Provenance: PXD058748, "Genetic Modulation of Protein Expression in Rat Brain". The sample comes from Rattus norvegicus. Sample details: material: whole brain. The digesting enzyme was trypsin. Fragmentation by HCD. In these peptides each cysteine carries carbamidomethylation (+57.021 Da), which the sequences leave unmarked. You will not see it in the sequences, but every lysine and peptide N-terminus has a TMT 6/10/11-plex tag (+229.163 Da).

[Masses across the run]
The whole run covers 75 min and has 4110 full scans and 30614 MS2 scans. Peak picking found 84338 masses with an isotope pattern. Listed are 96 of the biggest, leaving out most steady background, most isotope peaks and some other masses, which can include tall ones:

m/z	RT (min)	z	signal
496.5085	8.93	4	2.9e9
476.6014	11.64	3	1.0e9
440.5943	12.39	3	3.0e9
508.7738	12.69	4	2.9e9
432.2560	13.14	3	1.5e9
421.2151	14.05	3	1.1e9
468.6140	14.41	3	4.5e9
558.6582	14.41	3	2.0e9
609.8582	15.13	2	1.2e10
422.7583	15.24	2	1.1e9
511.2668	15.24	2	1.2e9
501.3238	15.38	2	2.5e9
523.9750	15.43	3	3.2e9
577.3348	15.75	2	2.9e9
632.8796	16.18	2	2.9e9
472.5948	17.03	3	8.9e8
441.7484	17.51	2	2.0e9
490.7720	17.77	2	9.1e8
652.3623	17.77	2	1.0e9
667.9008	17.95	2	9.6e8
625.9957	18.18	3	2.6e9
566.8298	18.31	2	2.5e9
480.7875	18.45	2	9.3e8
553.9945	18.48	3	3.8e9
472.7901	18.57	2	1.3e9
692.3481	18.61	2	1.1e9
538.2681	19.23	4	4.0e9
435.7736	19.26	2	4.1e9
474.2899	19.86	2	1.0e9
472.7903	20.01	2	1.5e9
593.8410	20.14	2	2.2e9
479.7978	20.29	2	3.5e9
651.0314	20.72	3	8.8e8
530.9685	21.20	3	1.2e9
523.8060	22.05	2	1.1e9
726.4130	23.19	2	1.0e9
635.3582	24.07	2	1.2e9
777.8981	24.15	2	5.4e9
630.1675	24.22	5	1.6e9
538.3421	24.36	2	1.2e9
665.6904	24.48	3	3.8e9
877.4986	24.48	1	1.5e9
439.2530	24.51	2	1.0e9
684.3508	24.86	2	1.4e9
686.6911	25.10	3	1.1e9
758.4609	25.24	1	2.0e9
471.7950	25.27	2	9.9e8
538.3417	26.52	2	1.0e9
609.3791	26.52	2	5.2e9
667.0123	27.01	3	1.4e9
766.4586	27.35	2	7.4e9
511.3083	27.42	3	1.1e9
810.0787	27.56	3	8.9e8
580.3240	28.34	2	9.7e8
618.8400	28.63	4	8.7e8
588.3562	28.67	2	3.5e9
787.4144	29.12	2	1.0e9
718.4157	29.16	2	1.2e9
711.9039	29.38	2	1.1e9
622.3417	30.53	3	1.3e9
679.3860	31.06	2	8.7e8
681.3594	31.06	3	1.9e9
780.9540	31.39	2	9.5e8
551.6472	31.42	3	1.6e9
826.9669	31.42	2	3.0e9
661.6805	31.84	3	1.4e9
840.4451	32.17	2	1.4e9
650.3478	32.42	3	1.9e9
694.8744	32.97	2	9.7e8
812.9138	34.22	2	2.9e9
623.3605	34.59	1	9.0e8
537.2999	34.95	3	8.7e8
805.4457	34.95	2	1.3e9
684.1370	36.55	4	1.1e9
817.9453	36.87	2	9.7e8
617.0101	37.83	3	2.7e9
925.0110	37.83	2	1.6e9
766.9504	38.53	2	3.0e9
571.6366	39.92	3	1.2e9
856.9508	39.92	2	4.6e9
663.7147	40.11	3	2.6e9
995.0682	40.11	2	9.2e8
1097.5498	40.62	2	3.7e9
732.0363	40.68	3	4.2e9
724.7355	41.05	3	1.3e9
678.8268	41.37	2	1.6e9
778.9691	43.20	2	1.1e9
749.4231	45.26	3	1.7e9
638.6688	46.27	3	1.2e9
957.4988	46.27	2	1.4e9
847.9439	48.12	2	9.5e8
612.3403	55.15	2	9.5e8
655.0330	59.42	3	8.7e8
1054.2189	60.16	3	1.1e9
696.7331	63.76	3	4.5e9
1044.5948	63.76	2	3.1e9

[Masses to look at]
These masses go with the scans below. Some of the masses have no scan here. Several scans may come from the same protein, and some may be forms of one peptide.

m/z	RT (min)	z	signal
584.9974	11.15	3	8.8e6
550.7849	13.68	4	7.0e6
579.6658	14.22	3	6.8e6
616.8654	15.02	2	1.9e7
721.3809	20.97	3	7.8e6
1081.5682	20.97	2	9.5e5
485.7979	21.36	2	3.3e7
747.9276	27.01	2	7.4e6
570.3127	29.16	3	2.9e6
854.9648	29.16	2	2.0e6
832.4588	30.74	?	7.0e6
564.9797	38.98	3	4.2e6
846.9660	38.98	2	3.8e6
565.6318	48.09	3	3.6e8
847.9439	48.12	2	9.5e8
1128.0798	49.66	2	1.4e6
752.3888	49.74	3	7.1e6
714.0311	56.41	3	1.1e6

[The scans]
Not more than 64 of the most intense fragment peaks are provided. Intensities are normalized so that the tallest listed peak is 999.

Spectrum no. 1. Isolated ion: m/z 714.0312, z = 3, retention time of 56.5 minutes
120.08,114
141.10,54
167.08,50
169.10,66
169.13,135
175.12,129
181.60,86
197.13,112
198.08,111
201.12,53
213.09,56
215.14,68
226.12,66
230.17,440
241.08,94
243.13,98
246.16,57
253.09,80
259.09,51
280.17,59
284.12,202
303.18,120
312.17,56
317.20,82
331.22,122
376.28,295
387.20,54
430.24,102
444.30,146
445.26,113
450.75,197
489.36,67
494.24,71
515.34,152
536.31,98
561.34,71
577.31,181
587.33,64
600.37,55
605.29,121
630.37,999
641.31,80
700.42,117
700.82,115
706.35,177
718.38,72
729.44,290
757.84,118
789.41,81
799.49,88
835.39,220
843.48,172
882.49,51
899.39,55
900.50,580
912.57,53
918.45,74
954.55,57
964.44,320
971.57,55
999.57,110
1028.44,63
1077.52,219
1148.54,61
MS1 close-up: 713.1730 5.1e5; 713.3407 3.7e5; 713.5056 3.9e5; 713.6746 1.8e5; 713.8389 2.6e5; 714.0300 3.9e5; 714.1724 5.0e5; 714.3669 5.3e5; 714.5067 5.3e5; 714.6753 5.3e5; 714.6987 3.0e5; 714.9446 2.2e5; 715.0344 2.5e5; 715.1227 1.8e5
Peak identities: 175.12 y1, 246.16 y2, 494.24 y4, 641.31 y5, 899.39 y7, 1028.44 y8, 331.22 b1, 444.30 b2, 515.34 b3, 630.37 b4, 729.44 b5, 843.48 b6, 900.50 b7, 999.57 b8, 430.24 y4-CH4SO, 577.31 y5-CH4SO, 706.35 y6-CH4SO, 835.39 y7-CH4SO, 964.44 y8-CH4SO, 1077.52 y9-CH4SO, 882.49 b7-H2O, 971.57 a8, 120.08 imm(F), 230.17 cleaved tag
Suggested sequence: TLADVNGVIEEEFTM(ox)AR (0.99)
Protein: Kinesin heavy chain isoform 5C (Kif5c, P56536)

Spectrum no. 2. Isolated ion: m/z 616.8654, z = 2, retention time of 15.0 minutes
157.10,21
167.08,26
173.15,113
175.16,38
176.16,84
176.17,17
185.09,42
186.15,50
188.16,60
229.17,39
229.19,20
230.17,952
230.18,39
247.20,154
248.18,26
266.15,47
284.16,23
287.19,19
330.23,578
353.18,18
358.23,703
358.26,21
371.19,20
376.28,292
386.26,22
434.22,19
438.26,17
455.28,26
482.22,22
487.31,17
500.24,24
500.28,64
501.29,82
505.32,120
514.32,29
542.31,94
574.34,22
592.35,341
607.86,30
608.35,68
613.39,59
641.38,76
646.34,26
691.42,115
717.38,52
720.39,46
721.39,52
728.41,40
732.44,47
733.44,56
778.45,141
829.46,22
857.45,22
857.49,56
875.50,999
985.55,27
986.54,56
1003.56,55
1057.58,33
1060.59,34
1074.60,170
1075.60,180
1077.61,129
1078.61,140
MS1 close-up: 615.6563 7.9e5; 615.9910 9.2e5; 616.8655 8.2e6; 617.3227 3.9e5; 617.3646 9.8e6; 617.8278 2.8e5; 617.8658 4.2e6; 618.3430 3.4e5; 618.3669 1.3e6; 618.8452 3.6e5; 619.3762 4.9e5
Peak identities: 376.28 y1, 505.32 y2, 592.35 y3, 691.42 y4, 778.45 y5, 875.50 y6, 438.26 y6^2+, 358.23 b1, 455.28 b2, 542.31 b3, 641.38 b4, 728.41 b5, 857.45 b6, 358.26 y1-H2O, 487.31 y2-H2O, 574.34 y3-H2O, 857.49 y6-H2O, 330.23 a1, 514.32 a3, 613.39 a4, 829.46 a6, 607.86 precursor-H2O^2+, 608.35 precursor-NH3^2+, 157.10 internal-PS-CO, 167.08 internal-PS-H2O, 185.09 internal-PS, 266.15 internal-PSV-H2O, 284.16 internal-PSV, 371.19 internal-PSVS, 500.24 internal-PSVSE, 230.17 cleaved tag
Suggested sequence: QPSVSEK (0.99)
Protein: Kinesin-like protein KIF21A (Kif21a, D3ZCG2)

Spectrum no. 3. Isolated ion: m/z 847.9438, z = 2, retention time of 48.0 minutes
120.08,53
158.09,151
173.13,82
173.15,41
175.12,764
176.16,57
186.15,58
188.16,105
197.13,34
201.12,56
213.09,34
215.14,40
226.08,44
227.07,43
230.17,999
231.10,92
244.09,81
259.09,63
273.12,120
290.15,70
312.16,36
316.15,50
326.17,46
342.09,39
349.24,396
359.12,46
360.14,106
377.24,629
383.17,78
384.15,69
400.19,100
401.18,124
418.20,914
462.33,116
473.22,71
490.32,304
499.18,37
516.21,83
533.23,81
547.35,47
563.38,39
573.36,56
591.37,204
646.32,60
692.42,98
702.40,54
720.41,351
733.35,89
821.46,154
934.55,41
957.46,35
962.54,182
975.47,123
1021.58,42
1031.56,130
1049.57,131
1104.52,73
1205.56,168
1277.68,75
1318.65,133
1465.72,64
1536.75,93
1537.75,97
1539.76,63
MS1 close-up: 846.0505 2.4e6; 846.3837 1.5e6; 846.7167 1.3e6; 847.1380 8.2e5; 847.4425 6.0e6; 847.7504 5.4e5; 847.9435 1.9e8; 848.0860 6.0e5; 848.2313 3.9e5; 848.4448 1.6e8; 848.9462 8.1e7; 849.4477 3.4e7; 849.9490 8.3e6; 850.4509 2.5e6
Peak identities: 175.12 y1, 290.15 y2, 418.20 y3, 533.23 y4, 646.32 y5, 733.35 y6, 975.47 y8, 1104.52 y9, 1205.56 y10, 1318.65 y11, 377.24 b1, 490.32 b2, 591.37 b3, 720.41 b4, 962.54 b6, 1049.57 b7, 1277.68 b9, 158.09 y1-NH3, 273.12 y2-NH3, 400.19 y3-H2O, 401.18 y3-NH3, 516.21 y4-NH3, 957.46 y8-H2O, 573.36 b3-H2O, 702.40 b4-H2O, 1031.56 b7-H2O, 349.24 a1, 462.33 a2, 563.38 a3, 692.42 a4, 934.55 a6, 1021.58 a7, 173.13 internal-LS-CO, 197.13 internal-LT-H2O, 201.12 internal-LS, 213.09 internal-TE-H2O, 215.14 internal-LT, 231.10 internal-TE, 244.09 internal-DQ, 259.09 internal-EE, 316.15 internal-SLD, 359.12 internal-DQD, 360.14 internal-TEE, 473.22 internal-LTEE, 120.08 imm(F), 230.17 cleaved tag
Suggested sequence: FLTEELSLDQDR (0.99)
Protein: D-dopachrome decarboxylase (Ddt, P80254)

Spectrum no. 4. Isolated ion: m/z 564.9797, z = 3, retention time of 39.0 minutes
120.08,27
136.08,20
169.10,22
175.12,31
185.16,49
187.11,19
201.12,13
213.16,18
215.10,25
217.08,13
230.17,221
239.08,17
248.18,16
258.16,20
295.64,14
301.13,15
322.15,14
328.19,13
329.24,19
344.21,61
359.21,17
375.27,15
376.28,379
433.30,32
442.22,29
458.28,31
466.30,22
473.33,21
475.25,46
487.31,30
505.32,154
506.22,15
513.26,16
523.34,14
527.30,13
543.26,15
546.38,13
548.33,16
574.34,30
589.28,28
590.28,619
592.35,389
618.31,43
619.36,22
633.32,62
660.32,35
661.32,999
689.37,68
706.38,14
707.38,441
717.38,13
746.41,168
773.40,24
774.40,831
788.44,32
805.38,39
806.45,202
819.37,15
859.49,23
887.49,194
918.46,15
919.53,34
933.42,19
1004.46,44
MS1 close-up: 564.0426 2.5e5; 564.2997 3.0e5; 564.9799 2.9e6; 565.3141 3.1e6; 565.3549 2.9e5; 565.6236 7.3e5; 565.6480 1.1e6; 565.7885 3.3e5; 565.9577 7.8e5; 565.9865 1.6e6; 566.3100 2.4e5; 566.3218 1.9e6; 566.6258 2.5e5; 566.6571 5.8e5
Peak identities: 376.28 y1, 505.32 y2, 592.35 y3, 707.38 y4, 806.45 y5, 919.53 y6, 344.21 b1, 475.25 b2, 590.28 b3, 661.32 b4, 774.40 b5, 887.49 b6, 487.31 y2-H2O, 574.34 y3-H2O, 689.37 y4-H2O, 788.44 y5-H2O, 633.32 a4, 746.41 a5, 859.49 a6, 185.16 internal-IV-CO, 187.11 internal-VD-CO, 213.16 internal-IV, 215.10 internal-VD, 217.08 internal-SE, 328.19 internal-IVD, 230.17 cleaved tag
Suggested sequence: NMDAIIVDSEK (0.99)
Protein: Structural maintenance of chromosomes protein 1A (Smc1a, Q9Z1M9)

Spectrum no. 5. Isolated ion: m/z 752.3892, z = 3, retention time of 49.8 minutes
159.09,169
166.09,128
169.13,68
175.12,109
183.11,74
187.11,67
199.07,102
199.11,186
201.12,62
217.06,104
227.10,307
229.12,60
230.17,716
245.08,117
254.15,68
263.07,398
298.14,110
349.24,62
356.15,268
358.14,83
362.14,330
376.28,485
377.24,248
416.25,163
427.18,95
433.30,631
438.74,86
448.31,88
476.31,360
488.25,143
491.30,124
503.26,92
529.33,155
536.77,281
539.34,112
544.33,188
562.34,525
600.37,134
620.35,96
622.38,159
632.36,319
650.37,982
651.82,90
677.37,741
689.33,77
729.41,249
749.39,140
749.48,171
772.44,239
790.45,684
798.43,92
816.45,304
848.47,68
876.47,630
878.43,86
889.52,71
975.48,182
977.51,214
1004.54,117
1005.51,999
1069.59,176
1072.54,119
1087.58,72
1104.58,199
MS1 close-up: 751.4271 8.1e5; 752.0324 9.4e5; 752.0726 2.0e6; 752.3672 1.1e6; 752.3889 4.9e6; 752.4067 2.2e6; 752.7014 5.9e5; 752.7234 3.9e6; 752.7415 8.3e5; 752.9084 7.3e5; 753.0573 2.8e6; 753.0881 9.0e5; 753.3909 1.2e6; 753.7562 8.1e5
Peak identities: 376.28 y1, 433.30 y2, 562.34 y3, 677.37 y4, 790.45 y5, 889.52 y6, 1004.54 y7, 377.24 b1, 476.31 b2, 650.37 b4, 876.47 b6, 1005.51 b7, 1104.58 b8, 544.33 y3-H2O, 772.44 y5-H2O, 1087.58 y8-CH4SO, 632.36 b4-H2O, 729.41 b5-H2O, 349.24 a1, 448.31 a2, 622.38 a4, 848.47 a6, 977.51 a7, 187.11 internal-VS, 199.11 internal-PE-CO, 201.12 internal-EV-CO, 227.10 internal-PE, 229.12 internal-EV, 245.08 internal-DE, 263.07 internal-M(ox)D, 356.15 internal-PEE, 362.14 internal-VM(ox)D, 230.17 cleaved tag
Suggested sequence: FVSSPEEVM(ox)DVIDEGK (0.99)
Protein: Kinesin heavy chain isoform 5C (Kif5c, P56536)
Likely also present: WLAESPVGLPPEEEDK, charge 3, m/z 752.07; its peaks: 491.30 y2, 529.33 b2, 600.37 b3, 620.35 y3, 749.39 y4, 816.45 b5, 878.43 y5, 975.48 y6, 1069.59 b8, 1072.54 y7

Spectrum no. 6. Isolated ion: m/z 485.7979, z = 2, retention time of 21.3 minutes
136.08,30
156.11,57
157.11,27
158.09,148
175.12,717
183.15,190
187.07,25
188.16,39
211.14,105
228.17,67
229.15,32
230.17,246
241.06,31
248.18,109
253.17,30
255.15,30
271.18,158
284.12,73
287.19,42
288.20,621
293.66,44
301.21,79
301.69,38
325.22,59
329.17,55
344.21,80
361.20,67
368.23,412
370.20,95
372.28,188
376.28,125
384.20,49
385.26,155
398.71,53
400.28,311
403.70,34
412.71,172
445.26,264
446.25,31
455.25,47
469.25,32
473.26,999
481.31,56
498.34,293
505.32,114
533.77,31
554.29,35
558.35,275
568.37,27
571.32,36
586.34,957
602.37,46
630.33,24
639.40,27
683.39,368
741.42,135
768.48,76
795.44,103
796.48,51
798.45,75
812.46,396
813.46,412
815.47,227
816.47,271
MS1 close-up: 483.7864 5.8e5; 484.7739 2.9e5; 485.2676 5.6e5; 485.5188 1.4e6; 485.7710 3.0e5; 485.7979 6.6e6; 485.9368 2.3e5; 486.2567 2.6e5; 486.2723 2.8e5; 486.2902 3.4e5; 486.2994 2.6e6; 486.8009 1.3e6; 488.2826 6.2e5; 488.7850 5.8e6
Peak identities: 175.12 y1, 288.20 y2, 385.26 y3, 498.34 y4, 287.19 b1, 344.21 b2, 473.26 b3, 586.34 b4, 683.39 b5, 796.48 b6, 157.11 y1-H2O, 158.09 y1-NH3, 271.18 y2-NH3, 368.23 y3-NH3, 481.31 y4-NH3, 445.26 a3, 558.35 a4, 768.48 a6, 183.15 internal-LP-CO, 187.07 internal-GE, 211.14 internal-LP, 230.17 cleaved tag
Suggested sequence: GGELPLR (0.99)
Protein: Type-1 angiotensin II receptor-associated protein (Agtrap, Q642A2)

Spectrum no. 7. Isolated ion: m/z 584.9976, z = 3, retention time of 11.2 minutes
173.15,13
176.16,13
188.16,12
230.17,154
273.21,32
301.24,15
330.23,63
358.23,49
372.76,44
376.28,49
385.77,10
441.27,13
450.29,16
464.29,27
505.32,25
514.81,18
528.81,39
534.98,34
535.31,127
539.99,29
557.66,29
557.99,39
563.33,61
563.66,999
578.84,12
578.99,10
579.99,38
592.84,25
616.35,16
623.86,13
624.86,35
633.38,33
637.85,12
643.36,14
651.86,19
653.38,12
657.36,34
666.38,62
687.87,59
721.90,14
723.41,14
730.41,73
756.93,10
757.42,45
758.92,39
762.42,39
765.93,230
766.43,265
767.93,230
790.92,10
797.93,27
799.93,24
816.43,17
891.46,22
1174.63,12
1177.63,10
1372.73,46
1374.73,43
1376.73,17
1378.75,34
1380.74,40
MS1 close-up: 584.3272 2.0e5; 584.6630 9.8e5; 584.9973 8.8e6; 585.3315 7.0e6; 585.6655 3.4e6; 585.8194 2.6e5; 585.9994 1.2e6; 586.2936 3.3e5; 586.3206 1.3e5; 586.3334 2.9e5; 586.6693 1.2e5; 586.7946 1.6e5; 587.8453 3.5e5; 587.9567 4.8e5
Peak identities: 376.28 y1, 505.32 y2, 633.38 y3, 762.42 y4, 891.46 y5, 624.86 y6^2+, 358.23 b1, 616.35 y3-NH3, 441.27 b2-CH4SO, 330.23 a1, 563.66 precursor-CH4SO^3+, 578.99 precursor-H2O^3+, 230.17 cleaved tag
Suggested sequence: QM(ox)KEEQEK (0.90)
Protein: Kinesin-like protein KIF21A (Kif21a, D3ZCG2)

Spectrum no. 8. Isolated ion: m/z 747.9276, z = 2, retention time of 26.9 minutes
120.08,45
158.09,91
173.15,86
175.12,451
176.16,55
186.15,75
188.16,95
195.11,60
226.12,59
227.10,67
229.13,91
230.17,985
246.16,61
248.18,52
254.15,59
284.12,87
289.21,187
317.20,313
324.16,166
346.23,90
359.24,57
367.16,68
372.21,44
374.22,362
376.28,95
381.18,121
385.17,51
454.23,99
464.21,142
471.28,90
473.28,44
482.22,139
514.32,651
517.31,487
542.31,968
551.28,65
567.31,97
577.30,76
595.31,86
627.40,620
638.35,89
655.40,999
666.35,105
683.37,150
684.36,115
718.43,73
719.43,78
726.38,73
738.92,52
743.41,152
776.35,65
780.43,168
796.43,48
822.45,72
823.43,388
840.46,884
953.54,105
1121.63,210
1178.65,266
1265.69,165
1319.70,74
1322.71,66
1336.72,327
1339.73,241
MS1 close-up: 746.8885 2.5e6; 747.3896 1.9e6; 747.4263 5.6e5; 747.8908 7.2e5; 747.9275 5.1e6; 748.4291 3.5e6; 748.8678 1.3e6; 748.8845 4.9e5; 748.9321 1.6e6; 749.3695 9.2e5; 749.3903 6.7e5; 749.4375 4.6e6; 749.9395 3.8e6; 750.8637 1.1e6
Peak identities: 175.12 y1, 246.16 y2, 359.24 y3, 517.31 y5, 743.41 y7, 372.21 y7^2+, 840.46 y8, 953.54 y9, 1121.63 y11, 1178.65 y12, 317.20 b1, 374.22 b2, 471.28 b3, 542.31 b4, 655.40 b5, 158.09 y1-NH3, 229.13 y2-NH3, 726.38 y7-NH3, 822.45 y8-H2O, 823.43 y8-NH3, 289.21 a1, 346.23 a2, 514.32 a4, 627.40 a5, 738.92 precursor-H2O^2+, 195.11 internal-PP, 226.12 internal-GPA, 227.10 internal-PE, 284.12 internal-PEG, 324.16 internal-PPE, 381.18 internal-PPEG, 385.17 internal-PEGT, 482.22 internal-PPEGT, 595.31 internal-PPEGTL, 230.17 cleaved tag
Suggested sequence: SGPALPPEGTLAR (0.99)
Protein: Catenin delta 2 (Ctnnd2, F1M787)

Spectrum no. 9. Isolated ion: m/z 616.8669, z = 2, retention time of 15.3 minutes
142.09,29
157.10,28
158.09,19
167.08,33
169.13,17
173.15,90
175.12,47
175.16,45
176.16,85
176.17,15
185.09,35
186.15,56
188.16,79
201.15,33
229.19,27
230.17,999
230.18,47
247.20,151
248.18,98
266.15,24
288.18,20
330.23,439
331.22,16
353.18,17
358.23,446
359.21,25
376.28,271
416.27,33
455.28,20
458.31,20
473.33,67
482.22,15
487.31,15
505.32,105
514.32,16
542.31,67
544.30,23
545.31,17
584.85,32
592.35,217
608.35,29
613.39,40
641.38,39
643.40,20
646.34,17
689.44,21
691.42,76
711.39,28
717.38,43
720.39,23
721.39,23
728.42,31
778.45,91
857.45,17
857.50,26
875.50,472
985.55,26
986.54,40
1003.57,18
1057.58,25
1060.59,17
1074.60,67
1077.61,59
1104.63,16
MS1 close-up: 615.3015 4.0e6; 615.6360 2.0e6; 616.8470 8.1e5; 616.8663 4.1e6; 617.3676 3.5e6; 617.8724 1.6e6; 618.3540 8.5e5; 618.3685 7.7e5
Same precursor as scan 2 and at about the same time. Recurring here: that scan's b5, b6, y1, y2, y3, y4, y5 and y6.
Peak identities: 376.28 y1, 505.32 y2, 592.35 y3, 691.42 y4, 778.45 y5, 875.50 y6, 358.23 b1, 455.28 b2, 542.31 b3, 641.38 b4, 728.42 b5, 857.45 b6, 487.31 y2-H2O, 857.50 y6-H2O, 711.39 b5-NH3, 330.23 a1, 514.32 a3, 613.39 a4, 608.35 precursor-NH3^2+, 157.10 internal-PS-CO, 167.08 internal-PS-H2O, 185.09 internal-PS, 230.17 cleaved tag
Suggested sequence: QPSVSEK (0.99)
Protein: Kinesin-like protein KIF21A (Kif21a, D3ZCG2)

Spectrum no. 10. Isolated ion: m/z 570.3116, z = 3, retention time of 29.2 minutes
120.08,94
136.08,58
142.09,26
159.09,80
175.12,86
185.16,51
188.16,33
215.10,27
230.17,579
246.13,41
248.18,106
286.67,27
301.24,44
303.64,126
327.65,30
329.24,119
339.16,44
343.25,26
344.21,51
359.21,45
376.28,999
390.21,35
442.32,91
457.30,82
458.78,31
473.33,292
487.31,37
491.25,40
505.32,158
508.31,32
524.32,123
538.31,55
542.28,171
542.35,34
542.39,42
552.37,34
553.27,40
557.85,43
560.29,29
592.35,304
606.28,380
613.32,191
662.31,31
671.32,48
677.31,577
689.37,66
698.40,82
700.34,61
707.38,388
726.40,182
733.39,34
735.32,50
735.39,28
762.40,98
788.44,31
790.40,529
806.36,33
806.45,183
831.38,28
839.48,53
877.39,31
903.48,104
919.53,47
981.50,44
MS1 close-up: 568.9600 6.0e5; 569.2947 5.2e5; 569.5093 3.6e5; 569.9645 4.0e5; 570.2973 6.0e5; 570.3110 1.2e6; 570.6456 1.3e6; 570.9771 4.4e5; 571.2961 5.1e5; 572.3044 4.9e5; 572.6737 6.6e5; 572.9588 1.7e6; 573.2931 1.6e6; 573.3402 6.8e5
Relative to scan 4, this peptide measures about 16.00 Da heavier. The peaks in common include scan 4's b1, y1, y2, y3, y4, y5 and y6. Moved by the same mass: scan 4's b2 to 491.25, b3 to 606.28, b4 to 677.31, b5 to 790.40, b6 to 903.48.
Peak identities: 376.28 y1, 505.32 y2, 592.35 y3, 707.38 y4, 806.45 y5, 919.53 y6, 344.21 b1, 491.25 b2, 606.28 b3, 677.31 b4, 790.40 b5, 903.48 b6, 487.31 y2-H2O, 689.37 y4-H2O, 788.44 y5-H2O, 542.28 b3-CH4SO, 613.32 b4-CH4SO, 726.40 b5-CH4SO, 839.48 b6-CH4SO, 762.40 a5, 215.10 internal-VD, 230.17 cleaved tag
Suggested sequence: NM(ox)DAIIVDSEK (0.99)
Protein: Structural maintenance of chromosomes protein 1A (Smc1a, Q9Z1M9)

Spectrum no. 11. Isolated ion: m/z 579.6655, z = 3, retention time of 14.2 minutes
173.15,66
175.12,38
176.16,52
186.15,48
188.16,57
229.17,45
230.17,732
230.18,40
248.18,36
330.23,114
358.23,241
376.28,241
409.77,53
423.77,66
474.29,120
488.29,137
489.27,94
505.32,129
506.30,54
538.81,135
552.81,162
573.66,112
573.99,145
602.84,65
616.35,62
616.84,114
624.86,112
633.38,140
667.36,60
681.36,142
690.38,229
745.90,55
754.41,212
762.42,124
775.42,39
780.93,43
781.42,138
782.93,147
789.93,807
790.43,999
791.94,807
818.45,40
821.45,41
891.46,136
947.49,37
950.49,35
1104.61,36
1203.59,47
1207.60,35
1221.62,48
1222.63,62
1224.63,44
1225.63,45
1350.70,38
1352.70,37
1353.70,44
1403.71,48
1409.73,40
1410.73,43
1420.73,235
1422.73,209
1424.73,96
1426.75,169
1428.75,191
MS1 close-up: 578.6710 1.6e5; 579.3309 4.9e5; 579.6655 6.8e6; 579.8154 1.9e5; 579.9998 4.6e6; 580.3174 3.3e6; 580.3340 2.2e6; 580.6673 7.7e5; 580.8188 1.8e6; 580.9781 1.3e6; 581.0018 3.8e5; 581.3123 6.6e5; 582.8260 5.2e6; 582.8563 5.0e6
Compared with scan 7, the neutral mass is about 16.00 Da lighter. Recurring here: that scan's b1, y1, y2, y3, y4, y5 and y6^2+.
Peak identities: 376.28 y1, 505.32 y2, 633.38 y3, 762.42 y4, 891.46 y5, 624.86 y6^2+, 690.38 y7^2+, 358.23 b1, 489.27 b2, 423.77 b3^2+, 488.29 b4^2+, 1104.61 b5, 552.81 b5^2+, 616.84 b6^2+, 681.36 b7^2+, 616.35 y3-NH3, 330.23 a1, 573.66 precursor-H2O^3+, 573.99 precursor-NH3^3+, 230.17 cleaved tag
Suggested sequence: QMKEEQEK (0.99)
Protein: Kinesin-like protein KIF21A (Kif21a, D3ZCG2)

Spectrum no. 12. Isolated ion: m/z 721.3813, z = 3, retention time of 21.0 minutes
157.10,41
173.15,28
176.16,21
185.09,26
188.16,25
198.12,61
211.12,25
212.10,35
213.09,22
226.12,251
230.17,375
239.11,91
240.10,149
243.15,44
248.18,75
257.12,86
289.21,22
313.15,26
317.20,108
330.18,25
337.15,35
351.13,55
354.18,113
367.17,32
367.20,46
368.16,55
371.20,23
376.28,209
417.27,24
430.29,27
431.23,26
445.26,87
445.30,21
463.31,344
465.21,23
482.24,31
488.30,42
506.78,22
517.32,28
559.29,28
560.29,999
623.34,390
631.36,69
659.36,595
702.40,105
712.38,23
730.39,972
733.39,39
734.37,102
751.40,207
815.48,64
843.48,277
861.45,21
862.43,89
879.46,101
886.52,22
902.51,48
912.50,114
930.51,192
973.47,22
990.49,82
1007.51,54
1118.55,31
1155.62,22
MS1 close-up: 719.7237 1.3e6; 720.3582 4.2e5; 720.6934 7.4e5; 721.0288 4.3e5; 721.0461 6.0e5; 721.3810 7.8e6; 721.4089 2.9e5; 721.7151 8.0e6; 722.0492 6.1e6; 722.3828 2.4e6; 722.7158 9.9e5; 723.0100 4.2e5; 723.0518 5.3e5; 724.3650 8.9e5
Peak identities: 376.28 y1, 463.31 y2, 623.34 y3, 751.40 y4, 879.46 y5, 1007.51 y6, 317.20 b1, 445.26 b2, 560.29 b3, 659.36 b4, 730.39 b5, 843.48 b6, 930.51 b7, 1155.62 b9, 445.30 y2-H2O, 733.39 y4-H2O, 734.37 y4-NH3, 367.20 y4-H2O^2+, 861.45 y5-H2O, 862.43 y5-NH3, 431.23 y5-H2O^2+, 990.49 y6-NH3, 1118.55 y7-NH3, 559.29 y7-H2O^2+, 712.38 b5-H2O, 912.50 b7-H2O, 289.21 a1, 417.27 a2, 631.36 a4, 702.40 a5, 815.48 a6, 902.51 a7, 157.10 internal-SP-CO, 185.09 internal-SP, 198.12 internal-PQ-CO, 226.12 internal-PQ, 257.12 internal-QQ, 313.15 internal-SPQ, 354.18 internal-PQQ, 482.24 internal-PQQQ, 230.17 cleaved tag
Suggested sequence: SQDVAISPQQQQCSK (0.99)
Protein: Enhancer of mRNA-decapping protein 3 (Edc3, F1M7Z1)

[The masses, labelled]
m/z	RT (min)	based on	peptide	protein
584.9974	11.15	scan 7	QM(ox)KEEQEK	Kif21a
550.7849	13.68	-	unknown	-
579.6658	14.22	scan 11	QMKEEQEK	Kif21a
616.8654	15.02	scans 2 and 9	QPSVSEK	Kif21a
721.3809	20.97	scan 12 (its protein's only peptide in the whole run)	SQDVAISPQQQQCSK	Edc3 (rests on one peptide)
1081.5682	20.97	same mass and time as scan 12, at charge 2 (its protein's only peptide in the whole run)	SQDVAISPQQQQCSK	Edc3 (rests on one peptide)
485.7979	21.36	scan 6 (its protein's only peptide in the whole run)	GGELPLR	Agtrap (rests on one peptide)
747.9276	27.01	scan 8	SGPALPPEGTLAR	Ctnnd2
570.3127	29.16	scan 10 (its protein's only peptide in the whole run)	NM(ox)DAIIVDSEK	Smc1a (rests on one peptide)
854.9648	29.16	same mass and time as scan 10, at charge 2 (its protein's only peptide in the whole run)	NM(ox)DAIIVDSEK	Smc1a (rests on one peptide)
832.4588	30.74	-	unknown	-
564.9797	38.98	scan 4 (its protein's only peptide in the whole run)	NMDAIIVDSEK	Smc1a (rests on one peptide)
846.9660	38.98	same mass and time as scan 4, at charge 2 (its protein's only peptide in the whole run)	NMDAIIVDSEK	Smc1a (rests on one peptide)
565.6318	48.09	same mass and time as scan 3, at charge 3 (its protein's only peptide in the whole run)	FLTEELSLDQDR	Ddt (rests on one peptide)
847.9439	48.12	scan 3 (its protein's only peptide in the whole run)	FLTEELSLDQDR	Ddt (rests on one peptide)
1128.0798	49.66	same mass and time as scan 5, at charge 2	FVSSPEEVM(ox)DVIDEGK	Kif5c
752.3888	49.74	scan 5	FVSSPEEVM(ox)DVIDEGK	Kif5c
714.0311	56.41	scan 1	TLADVNGVIEEEFTM(ox)AR	Kif5c

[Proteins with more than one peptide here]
- Scans 1 and 5: 2 peptides of Kinesin heavy chain isoform 5C (Kif5c, P56536). These scans cover residues 173-188 and 571-587 of its 955 residues.
- Scans 2, 7, 9 and 11: 2 peptides of Kinesin-like protein KIF21A (Kif21a, D3ZCG2). These scans cover residues 778-785 and 1229-1235 of its 1672 residues.